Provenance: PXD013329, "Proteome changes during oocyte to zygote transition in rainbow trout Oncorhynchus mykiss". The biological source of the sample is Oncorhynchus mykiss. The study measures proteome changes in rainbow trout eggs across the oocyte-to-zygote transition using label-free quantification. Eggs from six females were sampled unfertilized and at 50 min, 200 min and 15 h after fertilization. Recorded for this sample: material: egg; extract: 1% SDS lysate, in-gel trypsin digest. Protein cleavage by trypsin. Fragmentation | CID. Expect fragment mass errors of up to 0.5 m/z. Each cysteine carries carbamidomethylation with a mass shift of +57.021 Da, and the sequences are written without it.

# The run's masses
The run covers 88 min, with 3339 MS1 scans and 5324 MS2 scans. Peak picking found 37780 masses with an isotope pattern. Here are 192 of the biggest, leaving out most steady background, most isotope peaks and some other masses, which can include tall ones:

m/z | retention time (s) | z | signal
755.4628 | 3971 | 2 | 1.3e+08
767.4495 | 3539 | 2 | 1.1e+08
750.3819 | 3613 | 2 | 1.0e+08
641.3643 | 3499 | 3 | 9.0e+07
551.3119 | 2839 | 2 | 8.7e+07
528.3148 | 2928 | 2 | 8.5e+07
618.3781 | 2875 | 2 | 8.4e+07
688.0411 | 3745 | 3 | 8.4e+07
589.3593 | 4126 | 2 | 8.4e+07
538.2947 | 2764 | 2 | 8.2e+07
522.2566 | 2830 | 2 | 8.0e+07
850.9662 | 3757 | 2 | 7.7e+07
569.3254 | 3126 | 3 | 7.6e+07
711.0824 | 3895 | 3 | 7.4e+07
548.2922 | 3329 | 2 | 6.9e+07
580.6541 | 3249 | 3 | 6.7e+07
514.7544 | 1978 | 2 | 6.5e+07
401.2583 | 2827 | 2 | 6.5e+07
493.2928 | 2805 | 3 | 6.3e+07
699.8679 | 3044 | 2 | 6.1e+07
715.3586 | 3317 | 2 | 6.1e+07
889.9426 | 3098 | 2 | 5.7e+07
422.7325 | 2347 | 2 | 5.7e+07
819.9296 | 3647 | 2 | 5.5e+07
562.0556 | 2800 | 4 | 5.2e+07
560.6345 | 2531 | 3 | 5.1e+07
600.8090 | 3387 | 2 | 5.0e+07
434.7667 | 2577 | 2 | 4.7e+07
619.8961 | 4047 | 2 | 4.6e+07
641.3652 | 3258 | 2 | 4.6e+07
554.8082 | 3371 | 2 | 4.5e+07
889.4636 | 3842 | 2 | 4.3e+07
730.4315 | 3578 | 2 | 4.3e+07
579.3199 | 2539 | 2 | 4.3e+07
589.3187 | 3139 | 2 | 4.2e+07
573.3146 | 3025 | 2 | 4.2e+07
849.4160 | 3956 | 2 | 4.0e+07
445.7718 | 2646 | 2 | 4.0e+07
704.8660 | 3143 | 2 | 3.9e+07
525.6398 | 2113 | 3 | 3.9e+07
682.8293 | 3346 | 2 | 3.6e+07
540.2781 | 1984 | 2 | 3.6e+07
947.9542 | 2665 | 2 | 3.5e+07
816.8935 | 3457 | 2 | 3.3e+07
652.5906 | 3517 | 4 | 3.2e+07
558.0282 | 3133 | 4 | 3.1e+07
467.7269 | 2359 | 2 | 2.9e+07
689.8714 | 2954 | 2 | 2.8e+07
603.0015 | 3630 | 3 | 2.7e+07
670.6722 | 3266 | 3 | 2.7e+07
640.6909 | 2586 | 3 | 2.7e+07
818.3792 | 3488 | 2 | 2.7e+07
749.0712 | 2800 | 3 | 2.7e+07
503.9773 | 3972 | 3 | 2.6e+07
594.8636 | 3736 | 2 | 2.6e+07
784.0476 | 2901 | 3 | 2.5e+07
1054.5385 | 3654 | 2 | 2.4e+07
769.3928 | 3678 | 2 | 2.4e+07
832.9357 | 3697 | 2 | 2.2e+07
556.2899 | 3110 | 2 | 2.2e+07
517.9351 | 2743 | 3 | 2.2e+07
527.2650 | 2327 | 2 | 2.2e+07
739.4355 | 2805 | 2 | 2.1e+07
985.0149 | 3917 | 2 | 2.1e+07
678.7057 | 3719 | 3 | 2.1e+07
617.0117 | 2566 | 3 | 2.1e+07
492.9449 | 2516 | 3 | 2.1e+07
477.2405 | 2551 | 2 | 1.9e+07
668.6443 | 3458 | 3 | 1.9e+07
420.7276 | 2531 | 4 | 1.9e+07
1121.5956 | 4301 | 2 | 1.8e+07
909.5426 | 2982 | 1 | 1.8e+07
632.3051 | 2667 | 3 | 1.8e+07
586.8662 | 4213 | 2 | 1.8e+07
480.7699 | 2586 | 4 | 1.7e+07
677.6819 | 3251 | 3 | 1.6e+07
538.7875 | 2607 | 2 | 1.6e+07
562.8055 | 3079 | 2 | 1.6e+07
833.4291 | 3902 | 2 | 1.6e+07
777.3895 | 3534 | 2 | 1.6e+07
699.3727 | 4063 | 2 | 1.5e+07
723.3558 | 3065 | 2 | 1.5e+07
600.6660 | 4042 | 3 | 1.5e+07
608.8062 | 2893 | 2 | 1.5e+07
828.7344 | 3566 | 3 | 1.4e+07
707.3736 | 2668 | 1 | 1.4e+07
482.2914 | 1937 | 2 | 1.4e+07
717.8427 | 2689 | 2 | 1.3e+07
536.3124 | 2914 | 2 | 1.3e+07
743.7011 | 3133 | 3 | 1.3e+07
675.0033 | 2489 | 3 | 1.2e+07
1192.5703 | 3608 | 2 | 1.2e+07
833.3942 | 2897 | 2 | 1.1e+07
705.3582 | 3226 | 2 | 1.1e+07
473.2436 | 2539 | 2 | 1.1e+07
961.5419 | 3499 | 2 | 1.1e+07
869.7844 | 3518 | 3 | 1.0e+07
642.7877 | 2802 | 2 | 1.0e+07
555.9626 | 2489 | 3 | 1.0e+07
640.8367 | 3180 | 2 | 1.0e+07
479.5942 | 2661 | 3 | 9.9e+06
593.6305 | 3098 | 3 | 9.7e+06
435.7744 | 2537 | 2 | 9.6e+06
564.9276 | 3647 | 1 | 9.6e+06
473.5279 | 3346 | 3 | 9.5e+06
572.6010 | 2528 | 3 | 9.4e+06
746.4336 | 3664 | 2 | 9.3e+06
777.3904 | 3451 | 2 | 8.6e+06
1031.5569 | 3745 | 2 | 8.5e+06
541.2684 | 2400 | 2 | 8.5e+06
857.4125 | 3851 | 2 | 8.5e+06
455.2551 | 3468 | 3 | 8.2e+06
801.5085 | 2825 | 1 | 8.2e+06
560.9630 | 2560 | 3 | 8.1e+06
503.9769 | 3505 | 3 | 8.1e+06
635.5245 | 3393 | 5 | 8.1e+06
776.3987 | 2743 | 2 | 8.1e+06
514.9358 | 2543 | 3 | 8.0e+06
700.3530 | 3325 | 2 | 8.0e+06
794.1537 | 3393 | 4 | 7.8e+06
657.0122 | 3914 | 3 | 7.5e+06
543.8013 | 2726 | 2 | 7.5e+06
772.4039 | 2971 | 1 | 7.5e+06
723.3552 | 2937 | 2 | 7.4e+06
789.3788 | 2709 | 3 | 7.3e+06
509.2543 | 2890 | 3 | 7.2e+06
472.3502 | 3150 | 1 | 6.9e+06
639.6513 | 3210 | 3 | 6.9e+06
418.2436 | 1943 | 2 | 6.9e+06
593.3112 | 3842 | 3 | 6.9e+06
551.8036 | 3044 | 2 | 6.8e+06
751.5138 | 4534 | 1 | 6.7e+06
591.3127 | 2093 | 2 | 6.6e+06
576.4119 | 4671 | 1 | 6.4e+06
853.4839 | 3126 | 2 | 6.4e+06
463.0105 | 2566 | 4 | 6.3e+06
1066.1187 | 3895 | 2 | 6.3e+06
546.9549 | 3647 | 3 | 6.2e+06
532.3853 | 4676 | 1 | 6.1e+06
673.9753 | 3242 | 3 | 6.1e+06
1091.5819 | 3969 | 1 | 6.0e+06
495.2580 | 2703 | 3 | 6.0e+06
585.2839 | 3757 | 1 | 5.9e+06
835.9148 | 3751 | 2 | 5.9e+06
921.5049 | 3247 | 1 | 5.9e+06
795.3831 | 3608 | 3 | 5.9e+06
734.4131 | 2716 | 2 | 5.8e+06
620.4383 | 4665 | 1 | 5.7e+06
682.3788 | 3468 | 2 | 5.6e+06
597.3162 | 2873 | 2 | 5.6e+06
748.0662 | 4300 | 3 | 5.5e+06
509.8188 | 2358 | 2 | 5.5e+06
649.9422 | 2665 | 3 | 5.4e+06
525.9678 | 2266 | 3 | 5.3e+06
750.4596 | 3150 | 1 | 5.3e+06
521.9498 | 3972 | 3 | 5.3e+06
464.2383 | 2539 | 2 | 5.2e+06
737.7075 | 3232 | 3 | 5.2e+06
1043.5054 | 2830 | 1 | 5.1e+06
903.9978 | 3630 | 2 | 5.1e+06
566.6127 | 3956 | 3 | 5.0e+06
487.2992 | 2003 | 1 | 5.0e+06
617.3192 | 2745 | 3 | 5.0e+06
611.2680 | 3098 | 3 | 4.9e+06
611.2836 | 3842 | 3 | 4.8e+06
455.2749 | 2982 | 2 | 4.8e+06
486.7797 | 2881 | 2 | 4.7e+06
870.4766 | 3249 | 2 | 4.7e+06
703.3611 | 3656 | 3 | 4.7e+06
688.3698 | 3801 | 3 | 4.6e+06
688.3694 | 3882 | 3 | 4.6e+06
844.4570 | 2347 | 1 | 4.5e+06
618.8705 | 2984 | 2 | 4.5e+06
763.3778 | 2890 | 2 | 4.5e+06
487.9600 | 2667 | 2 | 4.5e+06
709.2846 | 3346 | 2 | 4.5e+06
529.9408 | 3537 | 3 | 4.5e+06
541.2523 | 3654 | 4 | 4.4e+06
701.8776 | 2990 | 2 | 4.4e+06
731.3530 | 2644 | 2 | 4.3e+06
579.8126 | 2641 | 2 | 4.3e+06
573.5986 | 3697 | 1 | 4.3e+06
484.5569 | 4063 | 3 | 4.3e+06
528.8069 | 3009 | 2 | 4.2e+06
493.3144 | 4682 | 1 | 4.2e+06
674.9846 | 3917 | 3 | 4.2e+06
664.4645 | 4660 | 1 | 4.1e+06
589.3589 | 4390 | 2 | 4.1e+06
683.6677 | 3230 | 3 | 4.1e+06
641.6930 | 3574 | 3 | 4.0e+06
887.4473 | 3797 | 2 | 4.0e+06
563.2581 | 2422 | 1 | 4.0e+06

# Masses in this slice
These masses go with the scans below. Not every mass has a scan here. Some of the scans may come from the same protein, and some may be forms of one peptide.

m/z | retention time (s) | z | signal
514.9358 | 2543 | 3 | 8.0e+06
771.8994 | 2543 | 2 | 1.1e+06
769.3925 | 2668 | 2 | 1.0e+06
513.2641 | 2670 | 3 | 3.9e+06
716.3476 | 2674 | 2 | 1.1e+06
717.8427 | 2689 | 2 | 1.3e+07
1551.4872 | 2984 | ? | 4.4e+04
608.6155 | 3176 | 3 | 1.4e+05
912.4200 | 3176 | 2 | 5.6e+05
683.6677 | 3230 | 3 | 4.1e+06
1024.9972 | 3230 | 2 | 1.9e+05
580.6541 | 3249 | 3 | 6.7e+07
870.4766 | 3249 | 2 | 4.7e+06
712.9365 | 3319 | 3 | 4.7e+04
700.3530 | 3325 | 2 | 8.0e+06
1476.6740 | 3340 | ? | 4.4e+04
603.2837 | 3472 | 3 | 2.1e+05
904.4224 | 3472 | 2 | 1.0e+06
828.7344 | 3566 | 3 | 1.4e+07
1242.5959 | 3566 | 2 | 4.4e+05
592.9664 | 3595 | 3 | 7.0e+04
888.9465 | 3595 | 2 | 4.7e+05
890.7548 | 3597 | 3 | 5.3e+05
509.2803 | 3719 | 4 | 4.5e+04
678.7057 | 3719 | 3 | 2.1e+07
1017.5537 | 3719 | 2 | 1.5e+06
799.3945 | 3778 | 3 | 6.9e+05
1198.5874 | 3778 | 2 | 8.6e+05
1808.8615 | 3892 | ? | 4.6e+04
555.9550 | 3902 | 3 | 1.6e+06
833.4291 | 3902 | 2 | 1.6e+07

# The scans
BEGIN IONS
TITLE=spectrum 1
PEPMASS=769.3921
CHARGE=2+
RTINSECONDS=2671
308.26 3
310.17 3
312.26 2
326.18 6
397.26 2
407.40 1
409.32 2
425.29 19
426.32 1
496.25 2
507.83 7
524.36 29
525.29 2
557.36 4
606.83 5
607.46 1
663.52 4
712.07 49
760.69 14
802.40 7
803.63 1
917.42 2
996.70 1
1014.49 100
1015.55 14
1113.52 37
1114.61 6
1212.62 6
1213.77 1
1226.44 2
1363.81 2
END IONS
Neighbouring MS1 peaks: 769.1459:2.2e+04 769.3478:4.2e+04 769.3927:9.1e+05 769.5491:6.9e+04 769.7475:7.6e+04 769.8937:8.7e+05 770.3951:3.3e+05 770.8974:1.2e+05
Peptide candidates:
1. DPIVVPDNNYVHR: 99%
Source protein: a variant or close relative of Vitellogenin (vtg1, Q92093)
What each peak is:
  308.26 b3-H2O
  312.26 y2
  326.18 b3
  397.26 a4
  425.29 b4
  426.32 b4 isotope
  507.83 y8 2+
  524.36 b5
  525.29 b5 isotope
  606.83 y10 2+
  663.52 y11 2+
  712.07 y12 2+
  760.69 prec-H2O 2+
  802.40 y6
  1014.49 y8
  1015.55 y8 isotope
  1113.52 y9
  1114.61 y9 isotope
  1212.62 y10
  1213.77 y10 isotope

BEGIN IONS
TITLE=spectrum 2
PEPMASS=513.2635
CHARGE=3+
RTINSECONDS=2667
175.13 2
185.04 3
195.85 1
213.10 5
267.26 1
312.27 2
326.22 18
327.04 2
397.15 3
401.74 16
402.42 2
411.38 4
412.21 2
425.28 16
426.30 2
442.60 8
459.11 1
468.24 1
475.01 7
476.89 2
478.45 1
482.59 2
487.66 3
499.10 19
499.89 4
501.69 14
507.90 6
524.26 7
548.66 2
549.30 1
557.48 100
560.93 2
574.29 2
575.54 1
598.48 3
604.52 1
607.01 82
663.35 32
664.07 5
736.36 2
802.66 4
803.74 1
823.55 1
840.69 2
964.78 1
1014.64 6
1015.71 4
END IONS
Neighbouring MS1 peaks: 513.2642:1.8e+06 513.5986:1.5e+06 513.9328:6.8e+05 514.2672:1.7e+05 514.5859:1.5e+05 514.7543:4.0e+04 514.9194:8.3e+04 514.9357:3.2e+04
The same neutral mass as scan 1, at another charge and at about the same time. Recurring here: scan 1's b3, b4, b5, y6, y8, y8 2+, y10 2+ and y11 2+.
Peptide candidates:
1. DPIVVPDNNYVHR: 99%
Source protein: a variant or close relative of Vitellogenin (vtg1, Q92093)
What each peak is:
  185.04 a2
  213.10 b2
  326.22 b3
  401.74 y6 2+
  411.38 y3
  412.21 y3 isotope
  425.28 b4
  426.30 b4 isotope
  499.10 y8-H2O 2+ or y8-NH3 2+
  507.90 y8 2+
  524.26 b5
  557.48 y9 2+
  607.01 y10 2+
  663.35 y11 2+
  736.36 b7
  802.66 y6
  803.74 y6 isotope
  1014.64 y8
  1015.71 y8 isotope

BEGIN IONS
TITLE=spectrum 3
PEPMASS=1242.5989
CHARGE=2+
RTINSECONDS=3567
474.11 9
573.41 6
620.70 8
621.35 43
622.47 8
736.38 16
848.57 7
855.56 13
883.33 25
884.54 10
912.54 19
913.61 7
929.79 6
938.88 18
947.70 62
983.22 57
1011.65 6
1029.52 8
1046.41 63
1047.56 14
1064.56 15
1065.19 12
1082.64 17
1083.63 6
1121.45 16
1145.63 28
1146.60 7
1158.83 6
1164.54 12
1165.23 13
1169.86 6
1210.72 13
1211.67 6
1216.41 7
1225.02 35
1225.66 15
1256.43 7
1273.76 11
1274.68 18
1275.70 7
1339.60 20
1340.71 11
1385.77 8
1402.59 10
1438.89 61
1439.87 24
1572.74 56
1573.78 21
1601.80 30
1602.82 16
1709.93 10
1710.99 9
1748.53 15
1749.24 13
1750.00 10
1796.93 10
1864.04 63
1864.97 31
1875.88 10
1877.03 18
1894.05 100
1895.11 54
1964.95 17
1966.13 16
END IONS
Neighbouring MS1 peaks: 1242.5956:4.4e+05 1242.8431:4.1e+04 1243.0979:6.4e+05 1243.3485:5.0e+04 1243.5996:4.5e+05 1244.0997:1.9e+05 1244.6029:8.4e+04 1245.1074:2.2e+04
Peptide candidates:
1. GVSLYAPSHGLQEVYFDSNSWK: 99%
Source protein: a variant or close relative of Vitellogenin (vtg1, Q92093)
What each peak is:
  573.41 b6-H2O
  621.35 y5
  622.47 y5 isotope
  736.38 y6
  855.56 y14 2+
  883.33 y7
  912.54 b9
  913.61 b9 isotope
  947.70 y16 2+
  983.22 y17 2+
  1029.52 y8-NH3
  1046.41 y8
  1047.56 y8 isotope
  1064.56 b11-H2O or y18 2+
  1082.64 b11
  1083.63 b11 isotope
  1121.45 y19 2+
  1145.63 y9
  1146.60 y9 isotope
  1164.54 y20 2+
  1169.86 b21 2+
  1210.72 b12
  1211.67 b12 isotope
  1256.43 y10-H2O
  1274.68 y10
  1275.70 y10 isotope
  1339.60 b13
  1340.71 b13 isotope
  1402.59 y11
  1438.89 b14
  1439.87 b14 isotope
  1572.74 y13
  1573.78 y13 isotope
  1601.80 b15
  1602.82 b15 isotope
  1709.93 y14
  1710.99 y14 isotope
  1796.93 y15
  1864.04 b17
  1864.97 b17 isotope
  1875.88 y16-H2O
  1894.05 y16
  1895.11 y16 isotope
  1964.95 y17
  1966.13 y17 isotope

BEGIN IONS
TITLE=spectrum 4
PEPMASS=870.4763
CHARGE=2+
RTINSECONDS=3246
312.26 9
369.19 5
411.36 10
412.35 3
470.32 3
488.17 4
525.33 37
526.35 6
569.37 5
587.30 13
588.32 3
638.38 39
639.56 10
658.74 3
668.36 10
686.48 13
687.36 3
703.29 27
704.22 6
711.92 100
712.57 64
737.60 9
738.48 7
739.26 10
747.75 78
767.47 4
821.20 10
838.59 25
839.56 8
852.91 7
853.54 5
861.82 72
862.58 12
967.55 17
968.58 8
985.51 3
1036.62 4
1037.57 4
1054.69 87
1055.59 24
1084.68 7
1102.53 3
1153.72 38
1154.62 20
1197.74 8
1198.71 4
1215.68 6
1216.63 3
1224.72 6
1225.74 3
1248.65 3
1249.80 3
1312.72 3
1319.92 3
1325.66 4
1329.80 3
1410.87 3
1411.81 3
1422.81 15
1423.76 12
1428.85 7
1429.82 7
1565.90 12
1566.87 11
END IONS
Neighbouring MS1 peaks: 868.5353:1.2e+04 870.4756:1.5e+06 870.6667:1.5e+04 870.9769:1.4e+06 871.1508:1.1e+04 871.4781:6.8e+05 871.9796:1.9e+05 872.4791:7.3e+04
Peptide candidates:
1. VFAPTAVSETVLNVHR: 99%
Source protein: a variant or close relative of Vitellogenin (vtg1, Q92093)
What each peak is:
  312.26 y2
  411.36 y3
  412.35 y3 isotope
  525.33 y4
  526.35 y4 isotope
  569.37 b6-H2O
  587.30 b6
  588.32 b6 isotope
  638.38 y5
  639.56 y5 isotope
  668.36 b7-H2O
  686.48 b7
  687.36 b7 isotope
  711.92 y13 2+
  737.60 y6
  747.75 y14 2+
  821.20 y15 2+
  838.59 y7
  839.56 y7 isotope
  861.82 prec-H2O 2+
  967.55 y8
  968.58 y8 isotope
  985.51 b10-H2O
  1036.62 y9-H2O
  1037.57 y9-NH3
  1054.69 y9
  1055.59 y9 isotope
  1084.68 b11-H2O
  1102.53 b11
  1153.72 y10
  1154.62 y10 isotope
  1197.74 b12-H2O
  1215.68 b12
  1216.63 b12 isotope
  1224.72 y11
  1225.74 y11 isotope
  1312.72 b13-NH3
  1325.66 y12
  1329.80 b13
  1410.87 b14-H2O
  1411.81 b14-NH3
  1422.81 y13
  1423.76 y13 isotope
  1428.85 b14
  1429.82 b14 isotope
  1565.90 b15
  1566.87 b15 isotope

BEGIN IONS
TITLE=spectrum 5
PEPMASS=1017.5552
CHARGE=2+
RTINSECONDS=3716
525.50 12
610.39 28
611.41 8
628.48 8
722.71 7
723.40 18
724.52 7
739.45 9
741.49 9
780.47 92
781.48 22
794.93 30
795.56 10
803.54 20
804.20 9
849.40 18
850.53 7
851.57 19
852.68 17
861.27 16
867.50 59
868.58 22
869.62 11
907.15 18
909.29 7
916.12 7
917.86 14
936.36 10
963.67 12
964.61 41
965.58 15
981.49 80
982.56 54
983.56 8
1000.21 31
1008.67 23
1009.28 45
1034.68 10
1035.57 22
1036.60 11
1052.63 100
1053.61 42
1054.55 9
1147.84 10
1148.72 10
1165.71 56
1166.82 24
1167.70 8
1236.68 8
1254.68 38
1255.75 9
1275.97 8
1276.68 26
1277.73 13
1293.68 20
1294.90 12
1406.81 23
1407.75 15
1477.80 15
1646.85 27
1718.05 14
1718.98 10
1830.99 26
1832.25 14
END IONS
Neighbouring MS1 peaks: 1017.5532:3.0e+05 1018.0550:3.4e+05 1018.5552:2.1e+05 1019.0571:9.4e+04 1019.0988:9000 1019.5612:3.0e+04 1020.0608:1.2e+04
Peptide candidates:
1. SIIDQALQLANSPSAHALGK: 99%
Source protein: a variant or close relative of Vitellogenin (vtg1, Q92093)
What each peak is:
  610.39 b6-H2O
  628.48 b6
  723.40 b7-H2O
  739.45 y15 2+
  741.49 b7
  780.47 y8
  781.48 y8 isotope
  803.54 y16 2+
  849.40 y9-H2O
  851.57 b8-H2O
  861.27 y17 2+
  867.50 y9
  868.58 y9 isotope
  916.12 b18 2+
  964.61 b9-H2O
  981.49 y10
  1008.67 prec-H2O 2+
  1035.57 b10-H2O or y11-NH3
  1052.63 y11
  1148.72 y12-NH3
  1165.71 y12
  1166.82 y12 isotope
  1167.70 b11
  1236.68 b12-H2O
  1254.68 b12
  1255.75 b12 isotope
  1276.68 y13-NH3
  1277.73 y13-NH3 isotope
  1293.68 y13
  1406.81 y14
  1407.75 y14 isotope
  1477.80 y15
  1646.85 b16
  1718.05 b17
  1718.98 b17 isotope
  1830.99 b18

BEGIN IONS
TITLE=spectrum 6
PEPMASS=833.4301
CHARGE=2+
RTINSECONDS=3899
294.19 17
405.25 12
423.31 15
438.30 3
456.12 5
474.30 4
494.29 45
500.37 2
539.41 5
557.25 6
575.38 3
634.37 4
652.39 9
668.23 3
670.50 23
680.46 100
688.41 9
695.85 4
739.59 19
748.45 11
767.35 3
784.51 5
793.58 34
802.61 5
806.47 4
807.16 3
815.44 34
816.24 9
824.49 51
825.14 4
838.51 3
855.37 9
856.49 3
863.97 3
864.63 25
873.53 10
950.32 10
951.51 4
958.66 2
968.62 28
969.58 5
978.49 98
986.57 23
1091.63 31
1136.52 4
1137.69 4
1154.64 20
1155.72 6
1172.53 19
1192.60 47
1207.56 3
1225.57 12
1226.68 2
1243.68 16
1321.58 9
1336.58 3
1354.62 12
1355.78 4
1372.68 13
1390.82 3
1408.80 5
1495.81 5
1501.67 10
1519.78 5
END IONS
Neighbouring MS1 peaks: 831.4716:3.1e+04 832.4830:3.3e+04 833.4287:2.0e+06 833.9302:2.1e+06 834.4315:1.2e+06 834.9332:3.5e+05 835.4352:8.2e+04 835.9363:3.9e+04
Peptide candidates:
1. VASSETINAIWAEFK: 99%
Source protein: a variant or close relative of Vitellogenin (vtg1, Q92093)
What each peak is:
  294.19 y2
  405.25 y3-H2O
  423.31 y3
  456.12 b5-H2O
  474.30 b5
  494.29 y4
  557.25 b6-H2O
  575.38 b6
  652.39 y11-H2O 2+
  670.50 b7-H2O
  680.46 y5
  688.41 b7
  739.59 y13-H2O 2+
  748.45 y13 2+
  784.51 b8-H2O
  793.58 y6
  824.49 prec-H2O 2+
  855.37 b9-H2O
  864.63 y7
  873.53 b9
  958.66 a10
  968.62 b10-H2O
  978.49 y8
  986.57 b10
  1091.63 y9
  1154.64 b11-H2O
  1172.53 b11
  1192.60 y10
  1225.57 b12-H2O
  1243.68 b12
  1321.58 y11
  1354.62 b13-H2O
  1372.68 b13
  1390.82 y12-H2O
  1408.80 y12
  1495.81 y13
  1519.78 b14

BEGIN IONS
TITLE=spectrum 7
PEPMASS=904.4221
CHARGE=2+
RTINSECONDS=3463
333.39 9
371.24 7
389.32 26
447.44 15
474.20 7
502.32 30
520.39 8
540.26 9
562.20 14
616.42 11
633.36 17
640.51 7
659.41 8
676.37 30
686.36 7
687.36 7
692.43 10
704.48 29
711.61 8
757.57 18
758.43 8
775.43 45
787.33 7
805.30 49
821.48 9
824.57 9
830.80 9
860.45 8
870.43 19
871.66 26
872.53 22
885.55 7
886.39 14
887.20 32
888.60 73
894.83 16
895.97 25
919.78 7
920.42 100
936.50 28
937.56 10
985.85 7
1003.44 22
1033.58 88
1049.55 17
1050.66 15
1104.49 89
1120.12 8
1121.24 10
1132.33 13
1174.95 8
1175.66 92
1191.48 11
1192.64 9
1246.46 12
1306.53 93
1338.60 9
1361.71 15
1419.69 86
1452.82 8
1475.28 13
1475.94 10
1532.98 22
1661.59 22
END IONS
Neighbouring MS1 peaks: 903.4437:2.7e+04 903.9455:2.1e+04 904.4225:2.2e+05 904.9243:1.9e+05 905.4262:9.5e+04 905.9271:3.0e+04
Peptide candidates:
1. M(+15.99)QIIMAALDENDNWK: 99%
Source protein: a variant or close relative of Vitellogenin (vtg1, Q92093)
What each peak is:
  333.39 y2
  371.24 b3-H2O
  389.32 b3
  447.44 y3
  474.20 a4
  502.32 b4
  562.20 y4
  616.42 b5-NH3
  633.36 b5
  659.41 y5-NH3
  676.37 y5
  686.36 b6-H2O
  704.48 b6
  757.57 b7-H2O
  775.43 b7
  787.33 y6-H2O
  805.30 y6
  860.45 a8
  870.43 b8-H2O
  888.60 b8
  920.42 y7
  1003.44 b9
  1033.58 y8
  1104.49 y9
  1175.66 y10
  1246.46 b11
  1306.53 y11
  1361.71 b12
  1419.69 y12
  1475.94 b13
  1532.98 y13
  1661.59 b14

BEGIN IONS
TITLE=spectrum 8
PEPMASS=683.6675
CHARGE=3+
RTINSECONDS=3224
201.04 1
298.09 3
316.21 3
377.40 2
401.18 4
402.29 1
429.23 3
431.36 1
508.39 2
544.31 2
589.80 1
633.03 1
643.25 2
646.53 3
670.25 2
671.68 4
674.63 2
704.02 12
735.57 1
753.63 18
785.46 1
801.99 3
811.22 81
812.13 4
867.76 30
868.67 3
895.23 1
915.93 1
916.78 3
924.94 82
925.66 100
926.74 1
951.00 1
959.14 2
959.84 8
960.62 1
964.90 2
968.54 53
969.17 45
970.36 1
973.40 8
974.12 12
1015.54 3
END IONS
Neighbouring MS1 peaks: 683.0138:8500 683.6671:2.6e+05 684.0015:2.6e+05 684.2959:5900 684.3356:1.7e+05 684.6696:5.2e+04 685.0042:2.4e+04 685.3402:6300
Peptide candidates:
1. ISDIDVDLYTEDHGVMVK: 99%
Source protein: a variant or close relative of Vitellogenin (vtg1, Q92093)
What each peak is:
  298.09 b3-H2O
  316.21 b3
  377.40 y3
  429.23 b4
  544.31 b5
  643.25 b6
  646.53 y11 2+
  704.02 y12 2+
  753.63 y13 2+
  801.99 y14-H2O 2+
  811.22 y14 2+
  867.76 y15 2+
  924.94 y16 2+
  968.54 y17 2+
  1015.54 y9

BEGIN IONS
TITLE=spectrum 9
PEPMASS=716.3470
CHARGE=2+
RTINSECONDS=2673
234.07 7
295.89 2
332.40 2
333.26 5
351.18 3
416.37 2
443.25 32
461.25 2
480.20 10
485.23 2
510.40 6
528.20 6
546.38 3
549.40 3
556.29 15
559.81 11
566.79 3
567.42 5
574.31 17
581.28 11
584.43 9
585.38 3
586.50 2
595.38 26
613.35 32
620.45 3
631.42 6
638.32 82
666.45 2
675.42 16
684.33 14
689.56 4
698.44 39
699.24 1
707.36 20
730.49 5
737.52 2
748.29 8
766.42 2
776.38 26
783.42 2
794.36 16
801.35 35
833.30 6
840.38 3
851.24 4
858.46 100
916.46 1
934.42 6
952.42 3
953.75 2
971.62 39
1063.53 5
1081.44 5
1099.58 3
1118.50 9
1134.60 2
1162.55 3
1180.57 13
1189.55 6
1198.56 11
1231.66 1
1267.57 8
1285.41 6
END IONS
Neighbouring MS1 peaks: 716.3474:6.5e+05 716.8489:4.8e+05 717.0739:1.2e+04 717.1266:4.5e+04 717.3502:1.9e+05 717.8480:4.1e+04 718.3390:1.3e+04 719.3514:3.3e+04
Peptide candidates:
1. ELAM(+15.99)LGYGTM(+15.99)VSK: 99%
Source protein: a variant or close relative of Vitellogenin (vtg1, Q92093)
What each peak is:
  234.07 y2
  333.26 y3
  443.25 b4-H2O
  461.25 b4
  480.20 y4
  546.38 a5
  556.29 b5-H2O
  559.81 y10 2+
  574.31 b5
  581.28 y5
  595.38 y11 2+
  613.35 b6-H2O
  631.42 b6
  638.32 y6
  707.36 prec-H2O 2+
  766.42 a7
  776.38 b7-H2O
  783.42 y7-H2O
  794.36 b7
  801.35 y7
  833.30 b8-H2O
  840.38 y8-H2O
  851.24 b8
  858.46 y8
  934.42 b9-H2O
  952.42 b9
  971.62 y9
  1081.44 b10-H2O
  1099.58 b10
  1118.50 y10
  1180.57 b11-H2O
  1189.55 y11
  1198.56 b11
  1267.57 b12-H2O

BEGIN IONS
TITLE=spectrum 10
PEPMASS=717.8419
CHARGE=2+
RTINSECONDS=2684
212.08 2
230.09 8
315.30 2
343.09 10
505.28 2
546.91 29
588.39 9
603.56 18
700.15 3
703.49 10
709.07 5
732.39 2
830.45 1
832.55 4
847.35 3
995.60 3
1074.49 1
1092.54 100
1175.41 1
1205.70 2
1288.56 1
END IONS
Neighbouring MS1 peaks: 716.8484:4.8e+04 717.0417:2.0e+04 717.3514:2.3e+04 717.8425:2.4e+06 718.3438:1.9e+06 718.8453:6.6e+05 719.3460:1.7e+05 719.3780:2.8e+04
Peptide candidates:
1. DNLPYEDPSGSIK: 99%
Source protein: a variant or close relative of Vitellogenin (vtg1, Q92093)
What each peak is:
  212.08 b2-H2O
  230.09 b2
  315.30 a3
  343.09 b3
  546.91 y10 2+
  588.39 y6
  603.56 y11 2+ or b5
  703.49 y7
  709.07 prec-H2O 2+
  732.39 b6
  830.45 b7-NH3
  832.55 y8
  847.35 b7
  995.60 y9
  1074.49 y10-H2O
  1092.54 y10
  1175.41 b11
  1205.70 y11
  1288.56 b12

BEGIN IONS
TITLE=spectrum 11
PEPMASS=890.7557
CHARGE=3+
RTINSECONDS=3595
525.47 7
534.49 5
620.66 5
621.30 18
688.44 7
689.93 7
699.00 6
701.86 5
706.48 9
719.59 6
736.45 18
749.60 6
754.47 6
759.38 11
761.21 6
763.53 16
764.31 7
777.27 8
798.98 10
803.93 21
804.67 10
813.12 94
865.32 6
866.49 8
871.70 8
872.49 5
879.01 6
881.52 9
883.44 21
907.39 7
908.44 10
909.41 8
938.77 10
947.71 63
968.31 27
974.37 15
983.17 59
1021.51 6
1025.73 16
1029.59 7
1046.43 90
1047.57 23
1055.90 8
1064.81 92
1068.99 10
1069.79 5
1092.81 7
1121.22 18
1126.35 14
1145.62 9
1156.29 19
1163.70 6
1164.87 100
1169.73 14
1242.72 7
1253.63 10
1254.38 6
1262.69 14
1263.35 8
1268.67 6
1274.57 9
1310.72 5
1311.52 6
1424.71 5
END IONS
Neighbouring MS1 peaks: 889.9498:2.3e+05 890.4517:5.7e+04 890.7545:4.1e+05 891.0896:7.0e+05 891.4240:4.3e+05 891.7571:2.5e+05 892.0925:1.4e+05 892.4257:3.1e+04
Relative to scan 3, this peptide measures about 186.06 Da heavier. Shared peaks include scan 3's y7, y8, y9, y10, y16 2+, y17 2+, y19 2+ and y20 2+. Moved by the same mass, divided by the ion's charge: that scan's b11 to 1268.67 (b13 here), b21 2+ to 1262.69 (b23 2+ here).
Peptide candidates:
1. GEGVSLYAPSHGLQEVYFDSNSWK: 99%
Source protein: a variant or close relative of Vitellogenin (vtg1, Q92093)
What each peak is:
  621.30 y5
  688.44 b7-H2O
  689.93 b14-H2O 2+
  699.00 b14 2+
  701.86 y11 2+
  706.48 b7
  736.45 y6
  754.47 b15-H2O 2+
  759.38 b8-H2O
  763.53 b15 2+
  777.27 b8
  803.93 b16-H2O 2+ or y21-H2O 3+
  813.12 b16 2+
  865.32 y7-H2O
  883.44 y7
  947.71 y16 2+
  968.31 b18 2+
  983.17 y17 2+
  1025.73 b19 2+
  1046.43 y8
  1047.57 y8 isotope
  1064.81 y18 2+
  1068.99 b20 2+
  1121.22 y19 2+
  1126.35 b21 2+
  1145.62 y9
  1164.87 y20 2+
  1169.73 b22 2+
  1242.72 y22 2+
  1253.63 b23-H2O 2+
  1262.69 b23 2+
  1268.67 b13
  1274.57 y10

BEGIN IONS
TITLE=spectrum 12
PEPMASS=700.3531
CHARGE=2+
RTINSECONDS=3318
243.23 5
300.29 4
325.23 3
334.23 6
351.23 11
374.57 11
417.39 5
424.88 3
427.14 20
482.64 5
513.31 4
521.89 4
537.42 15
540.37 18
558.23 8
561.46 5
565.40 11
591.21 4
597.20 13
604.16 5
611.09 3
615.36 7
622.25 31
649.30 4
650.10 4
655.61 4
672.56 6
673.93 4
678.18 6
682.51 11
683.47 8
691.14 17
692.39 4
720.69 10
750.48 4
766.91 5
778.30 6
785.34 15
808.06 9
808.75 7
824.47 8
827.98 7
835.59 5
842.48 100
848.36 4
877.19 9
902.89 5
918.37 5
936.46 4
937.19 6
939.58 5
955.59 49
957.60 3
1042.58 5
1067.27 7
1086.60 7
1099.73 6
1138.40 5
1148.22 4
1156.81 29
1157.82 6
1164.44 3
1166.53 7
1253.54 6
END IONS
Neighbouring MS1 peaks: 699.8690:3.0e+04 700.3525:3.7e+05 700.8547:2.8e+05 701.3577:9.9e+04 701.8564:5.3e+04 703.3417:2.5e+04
Peptide candidates:
1. ELAMLGYGTMVSK: 99%
Source protein: a variant or close relative of Vitellogenin (vtg1, Q92093)
What each peak is:
  243.23 b2
  417.39 a4
  427.14 b4-H2O
  540.37 b5-H2O
  558.23 b5
  565.40 y5
  597.20 b6-H2O
  615.36 b6
  622.25 y6
  691.14 prec-H2O 2+
  778.30 b7
  785.34 y7
  824.47 y8-H2O
  835.59 b8
  842.48 y8
  918.37 b9-H2O
  936.46 b9
  955.59 y9
  1086.60 y10
  1166.53 b11

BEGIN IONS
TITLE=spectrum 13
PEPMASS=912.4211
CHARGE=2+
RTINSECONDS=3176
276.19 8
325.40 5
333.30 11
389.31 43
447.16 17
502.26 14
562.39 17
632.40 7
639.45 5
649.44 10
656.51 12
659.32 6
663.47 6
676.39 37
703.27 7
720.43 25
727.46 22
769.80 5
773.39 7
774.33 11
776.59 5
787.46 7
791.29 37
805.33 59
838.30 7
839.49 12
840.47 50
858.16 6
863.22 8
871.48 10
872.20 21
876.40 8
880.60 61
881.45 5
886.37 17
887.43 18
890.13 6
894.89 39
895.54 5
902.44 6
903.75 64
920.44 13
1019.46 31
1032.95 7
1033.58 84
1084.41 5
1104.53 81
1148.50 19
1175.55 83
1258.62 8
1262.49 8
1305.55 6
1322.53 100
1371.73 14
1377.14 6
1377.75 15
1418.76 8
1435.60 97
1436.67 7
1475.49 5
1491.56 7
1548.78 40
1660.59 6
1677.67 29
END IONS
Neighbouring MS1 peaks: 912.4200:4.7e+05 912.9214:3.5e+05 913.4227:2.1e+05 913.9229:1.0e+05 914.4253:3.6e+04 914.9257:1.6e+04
Compared with scan 7, the neutral mass is about 16.00 Da heavier. Shared peaks include scan 7's y3, y4, y5, y6, y7, y8, y9 and y10. Shifted by that mass: scan 7's b5 to 649.44, b6 to 720.43, b7 to 791.29, b9 to 1019.46, b11 to 1262.49.
Peptide candidates:
1. M(+15.99)QIIM(+15.99)AALDENDNWK: 99%
Source protein: a variant or close relative of Vitellogenin (vtg1, Q92093)
What each peak is:
  276.19 b2
  333.30 y2
  389.31 b3
  447.16 y3
  502.26 b4
  562.39 y4
  632.40 b5-NH3
  649.44 b5
  659.32 y5-NH3
  676.39 y5
  703.27 b6-NH3
  720.43 b6
  773.39 b7-H2O
  774.33 b7-NH3
  787.46 y6-H2O
  791.29 b7
  805.33 y6
  876.40 a8
  886.37 b8-H2O
  887.43 b8-NH3
  902.44 y7-H2O
  903.75 prec-H2O 2+
  920.44 y7
  1019.46 b9
  1033.58 y8
  1104.53 y9
  1148.50 b10
  1175.55 y10
  1262.49 b11
  1305.55 y11-NH3
  1322.53 y11
  1377.75 b12
  1418.76 y12-NH3
  1435.60 y12
  1436.67 y12 isotope
  1491.56 b13
  1548.78 y13
  1660.59 b14-NH3
  1677.67 b14

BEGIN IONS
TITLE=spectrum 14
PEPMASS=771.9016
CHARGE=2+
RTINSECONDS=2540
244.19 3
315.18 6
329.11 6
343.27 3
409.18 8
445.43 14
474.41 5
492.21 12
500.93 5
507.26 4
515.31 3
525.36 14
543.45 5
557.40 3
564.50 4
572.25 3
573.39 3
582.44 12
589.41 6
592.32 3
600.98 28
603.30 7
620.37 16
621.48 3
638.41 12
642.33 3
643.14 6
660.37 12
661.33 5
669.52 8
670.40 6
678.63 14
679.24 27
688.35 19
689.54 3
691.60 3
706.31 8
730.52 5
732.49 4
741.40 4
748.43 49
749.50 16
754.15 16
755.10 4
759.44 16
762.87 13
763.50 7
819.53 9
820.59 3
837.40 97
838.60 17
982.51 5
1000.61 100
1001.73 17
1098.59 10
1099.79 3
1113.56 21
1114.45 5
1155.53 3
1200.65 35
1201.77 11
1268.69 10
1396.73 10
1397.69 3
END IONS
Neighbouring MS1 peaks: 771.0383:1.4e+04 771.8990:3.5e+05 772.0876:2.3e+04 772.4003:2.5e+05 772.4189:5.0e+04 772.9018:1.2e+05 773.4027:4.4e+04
Peptide candidates:
1. GEGVSLYAPSHGLQK: 99%
Source protein: a variant or close relative of Vitellogenin (vtg1, Q92093)
What each peak is:
  244.19 b3
  315.18 a4
  343.27 b4
  445.43 y4
  500.93 y9 2+
  515.31 a6
  525.36 b6-H2O
  543.45 b6
  557.40 y10 2+
  582.44 y5
  600.98 y11 2+
  669.52 y6
  679.24 y13 2+
  688.35 b7-H2O
  689.54 b7-H2O isotope
  706.31 b7
  748.43 y7-H2O
  749.50 y7-H2O isotope
  759.44 b8-H2O
  762.87 prec-H2O 2+
  819.53 y8-H2O
  820.59 y8-H2O isotope
  837.40 y8
  838.60 y8 isotope
  982.51 y9-H2O
  1000.61 y9
  1001.73 y9 isotope
  1098.59 b11
  1099.79 b11 isotope
  1113.56 y10
  1114.45 y10 isotope
  1155.53 b12
  1200.65 y11
  1201.77 y11 isotope
  1268.69 b13
  1396.73 b14
  1397.69 b14 isotope

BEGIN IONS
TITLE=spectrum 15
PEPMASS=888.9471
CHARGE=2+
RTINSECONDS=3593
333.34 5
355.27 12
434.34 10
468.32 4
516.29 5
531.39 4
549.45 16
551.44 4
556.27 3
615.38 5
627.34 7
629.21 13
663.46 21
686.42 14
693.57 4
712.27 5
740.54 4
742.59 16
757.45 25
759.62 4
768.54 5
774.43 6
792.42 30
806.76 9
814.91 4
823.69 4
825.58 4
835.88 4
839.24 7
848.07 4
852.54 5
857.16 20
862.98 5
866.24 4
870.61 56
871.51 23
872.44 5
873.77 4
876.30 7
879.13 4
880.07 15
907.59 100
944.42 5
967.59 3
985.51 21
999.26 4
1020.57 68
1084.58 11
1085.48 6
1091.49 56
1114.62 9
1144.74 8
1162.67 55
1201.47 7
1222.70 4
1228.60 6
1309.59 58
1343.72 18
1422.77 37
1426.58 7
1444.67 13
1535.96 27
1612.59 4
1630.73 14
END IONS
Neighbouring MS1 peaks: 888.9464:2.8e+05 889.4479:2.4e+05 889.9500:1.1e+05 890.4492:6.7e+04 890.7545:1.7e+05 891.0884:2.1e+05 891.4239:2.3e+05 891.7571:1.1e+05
Peptide candidates:
1. LQIIM(+15.99)AALDENDTWK: 99%
Source protein: a variant or close relative of Vitellogenin (vtg1, Q92093)
What each peak is:
  333.34 y2
  355.27 b3
  434.34 y3
  468.32 b4
  531.39 y4-H2O
  549.45 y4
  615.38 b5
  663.46 y5
  686.42 b6
  740.54 b7-NH3
  757.45 b7
  768.54 y13 2+
  774.43 y6-H2O
  792.42 y6
  852.54 b8-H2O
  870.61 b8
  871.51 b8 isotope
  880.07 prec-H2O 2+
  907.59 y7
  967.59 b9-H2O
  985.51 b9
  1020.57 y8
  1091.49 y9
  1114.62 b10
  1162.67 y10
  1228.60 b11
  1309.59 y11
  1343.72 b12
  1422.77 y12
  1444.67 b13
  1535.96 y13
  1630.73 b14

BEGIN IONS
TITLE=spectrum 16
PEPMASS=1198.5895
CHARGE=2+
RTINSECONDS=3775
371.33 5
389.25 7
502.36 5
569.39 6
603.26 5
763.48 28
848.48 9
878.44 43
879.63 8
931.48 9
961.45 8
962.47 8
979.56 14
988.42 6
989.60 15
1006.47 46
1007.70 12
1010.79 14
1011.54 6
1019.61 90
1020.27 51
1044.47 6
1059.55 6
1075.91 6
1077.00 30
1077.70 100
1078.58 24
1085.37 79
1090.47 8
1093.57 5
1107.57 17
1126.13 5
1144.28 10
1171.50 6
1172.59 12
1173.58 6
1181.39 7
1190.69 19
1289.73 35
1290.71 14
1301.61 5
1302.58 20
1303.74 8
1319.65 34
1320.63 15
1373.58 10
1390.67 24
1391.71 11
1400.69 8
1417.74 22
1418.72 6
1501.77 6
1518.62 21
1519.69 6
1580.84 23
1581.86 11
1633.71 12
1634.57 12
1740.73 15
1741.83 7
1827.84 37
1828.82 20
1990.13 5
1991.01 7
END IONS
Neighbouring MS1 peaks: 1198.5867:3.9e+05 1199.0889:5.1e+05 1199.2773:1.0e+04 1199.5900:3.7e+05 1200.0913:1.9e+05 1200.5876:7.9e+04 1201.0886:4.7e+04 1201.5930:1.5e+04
Peptide candidates:
1. INMPLSCYQVLAQDCTIELK: 99%
Source protein: a variant or close relative of Vitellogenin (vtg1, Q92093)
What each peak is:
  371.33 y3-H2O
  389.25 y3
  502.36 y4
  569.39 b5
  603.26 y5
  763.48 y6
  878.44 y7
  879.63 y7 isotope
  961.45 b8-H2O
  962.47 b8-NH3
  979.56 b8
  988.42 y8-H2O
  1006.47 y8
  1019.61 y17 2+
  1059.55 y9-H2O
  1077.70 y9
  1078.58 y9 isotope
  1085.37 y18 2+
  1090.47 b9-NH3
  1107.57 b9
  1172.59 y10-H2O
  1190.69 y10
  1289.73 y11
  1290.71 y11 isotope
  1301.61 b11-H2O
  1302.58 b11-NH3
  1303.74 b11-NH3 isotope
  1319.65 b11
  1320.63 b11 isotope
  1373.58 b12-NH3
  1390.67 b12
  1391.71 b12 isotope
  1400.69 y12-NH3
  1417.74 y12
  1418.72 y12 isotope
  1501.77 b13-NH3
  1518.62 b13
  1519.69 b13 isotope
  1580.84 y13
  1581.86 y13 isotope
  1633.71 b14
  1634.57 b14 isotope
  1740.73 y14
  1741.83 y14 isotope
  1827.84 y15
  1828.82 y15 isotope
  1991.01 b17-NH3

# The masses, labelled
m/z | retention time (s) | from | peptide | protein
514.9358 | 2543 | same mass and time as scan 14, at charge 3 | GEGVSLYAPSHGLQK | a variant or close relative of vtg1
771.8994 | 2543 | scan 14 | GEGVSLYAPSHGLQK | a variant or close relative of vtg1
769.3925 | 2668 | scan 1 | DPIVVPDNNYVHR | a variant or close relative of vtg1
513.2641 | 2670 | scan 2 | DPIVVPDNNYVHR | a variant or close relative of vtg1
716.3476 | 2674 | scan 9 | ELAM(+15.99)LGYGTM(+15.99)VSK | a variant or close relative of vtg1
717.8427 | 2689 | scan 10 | DNLPYEDPSGSIK | a variant or close relative of vtg1
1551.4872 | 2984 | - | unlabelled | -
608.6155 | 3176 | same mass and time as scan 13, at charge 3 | M(+15.99)QIIM(+15.99)AALDENDNWK | a variant or close relative of vtg1
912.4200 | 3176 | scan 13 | M(+15.99)QIIM(+15.99)AALDENDNWK | a variant or close relative of vtg1
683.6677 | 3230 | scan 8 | ISDIDVDLYTEDHGVMVK | a variant or close relative of vtg1
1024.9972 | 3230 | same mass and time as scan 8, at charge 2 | ISDIDVDLYTEDHGVMVK | a variant or close relative of vtg1
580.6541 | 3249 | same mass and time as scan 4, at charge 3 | VFAPTAVSETVLNVHR | a variant or close relative of vtg1
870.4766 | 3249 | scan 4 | VFAPTAVSETVLNVHR | a variant or close relative of vtg1
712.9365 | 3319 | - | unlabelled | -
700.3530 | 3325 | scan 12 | ELAMLGYGTMVSK | a variant or close relative of vtg1
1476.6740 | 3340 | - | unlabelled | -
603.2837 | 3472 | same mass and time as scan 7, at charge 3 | M(+15.99)QIIMAALDENDNWK | a variant or close relative of vtg1
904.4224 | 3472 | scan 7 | M(+15.99)QIIMAALDENDNWK | a variant or close relative of vtg1
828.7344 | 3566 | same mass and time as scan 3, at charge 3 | GVSLYAPSHGLQEVYFDSNSWK | a variant or close relative of vtg1
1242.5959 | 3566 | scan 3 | GVSLYAPSHGLQEVYFDSNSWK | a variant or close relative of vtg1
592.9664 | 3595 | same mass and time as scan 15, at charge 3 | LQIIM(+15.99)AALDENDTWK | a variant or close relative of vtg1
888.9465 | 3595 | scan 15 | LQIIM(+15.99)AALDENDTWK | a variant or close relative of vtg1
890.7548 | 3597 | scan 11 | GEGVSLYAPSHGLQEVYFDSNSWK | a variant or close relative of vtg1
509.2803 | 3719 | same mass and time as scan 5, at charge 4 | SIIDQALQLANSPSAHALGK | a variant or close relative of vtg1
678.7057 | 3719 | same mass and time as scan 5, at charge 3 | SIIDQALQLANSPSAHALGK | a variant or close relative of vtg1
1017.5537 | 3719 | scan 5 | SIIDQALQLANSPSAHALGK | a variant or close relative of vtg1
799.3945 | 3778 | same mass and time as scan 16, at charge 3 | INMPLSCYQVLAQDCTIELK | a variant or close relative of vtg1
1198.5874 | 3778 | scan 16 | INMPLSCYQVLAQDCTIELK | a variant or close relative of vtg1
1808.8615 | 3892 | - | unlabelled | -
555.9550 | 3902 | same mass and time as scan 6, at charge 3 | VASSETINAIWAEFK | a variant or close relative of vtg1
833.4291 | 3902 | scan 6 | VASSETINAIWAEFK | a variant or close relative of vtg1

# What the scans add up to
- Scans 1, 2, 3, 4, 5, 6, 7, 8, 9, 10, 11, 12, 13, 14, 15 and 16: 13 peptides of Vitellogenin (vtg1, Q92093) or of its close relatives.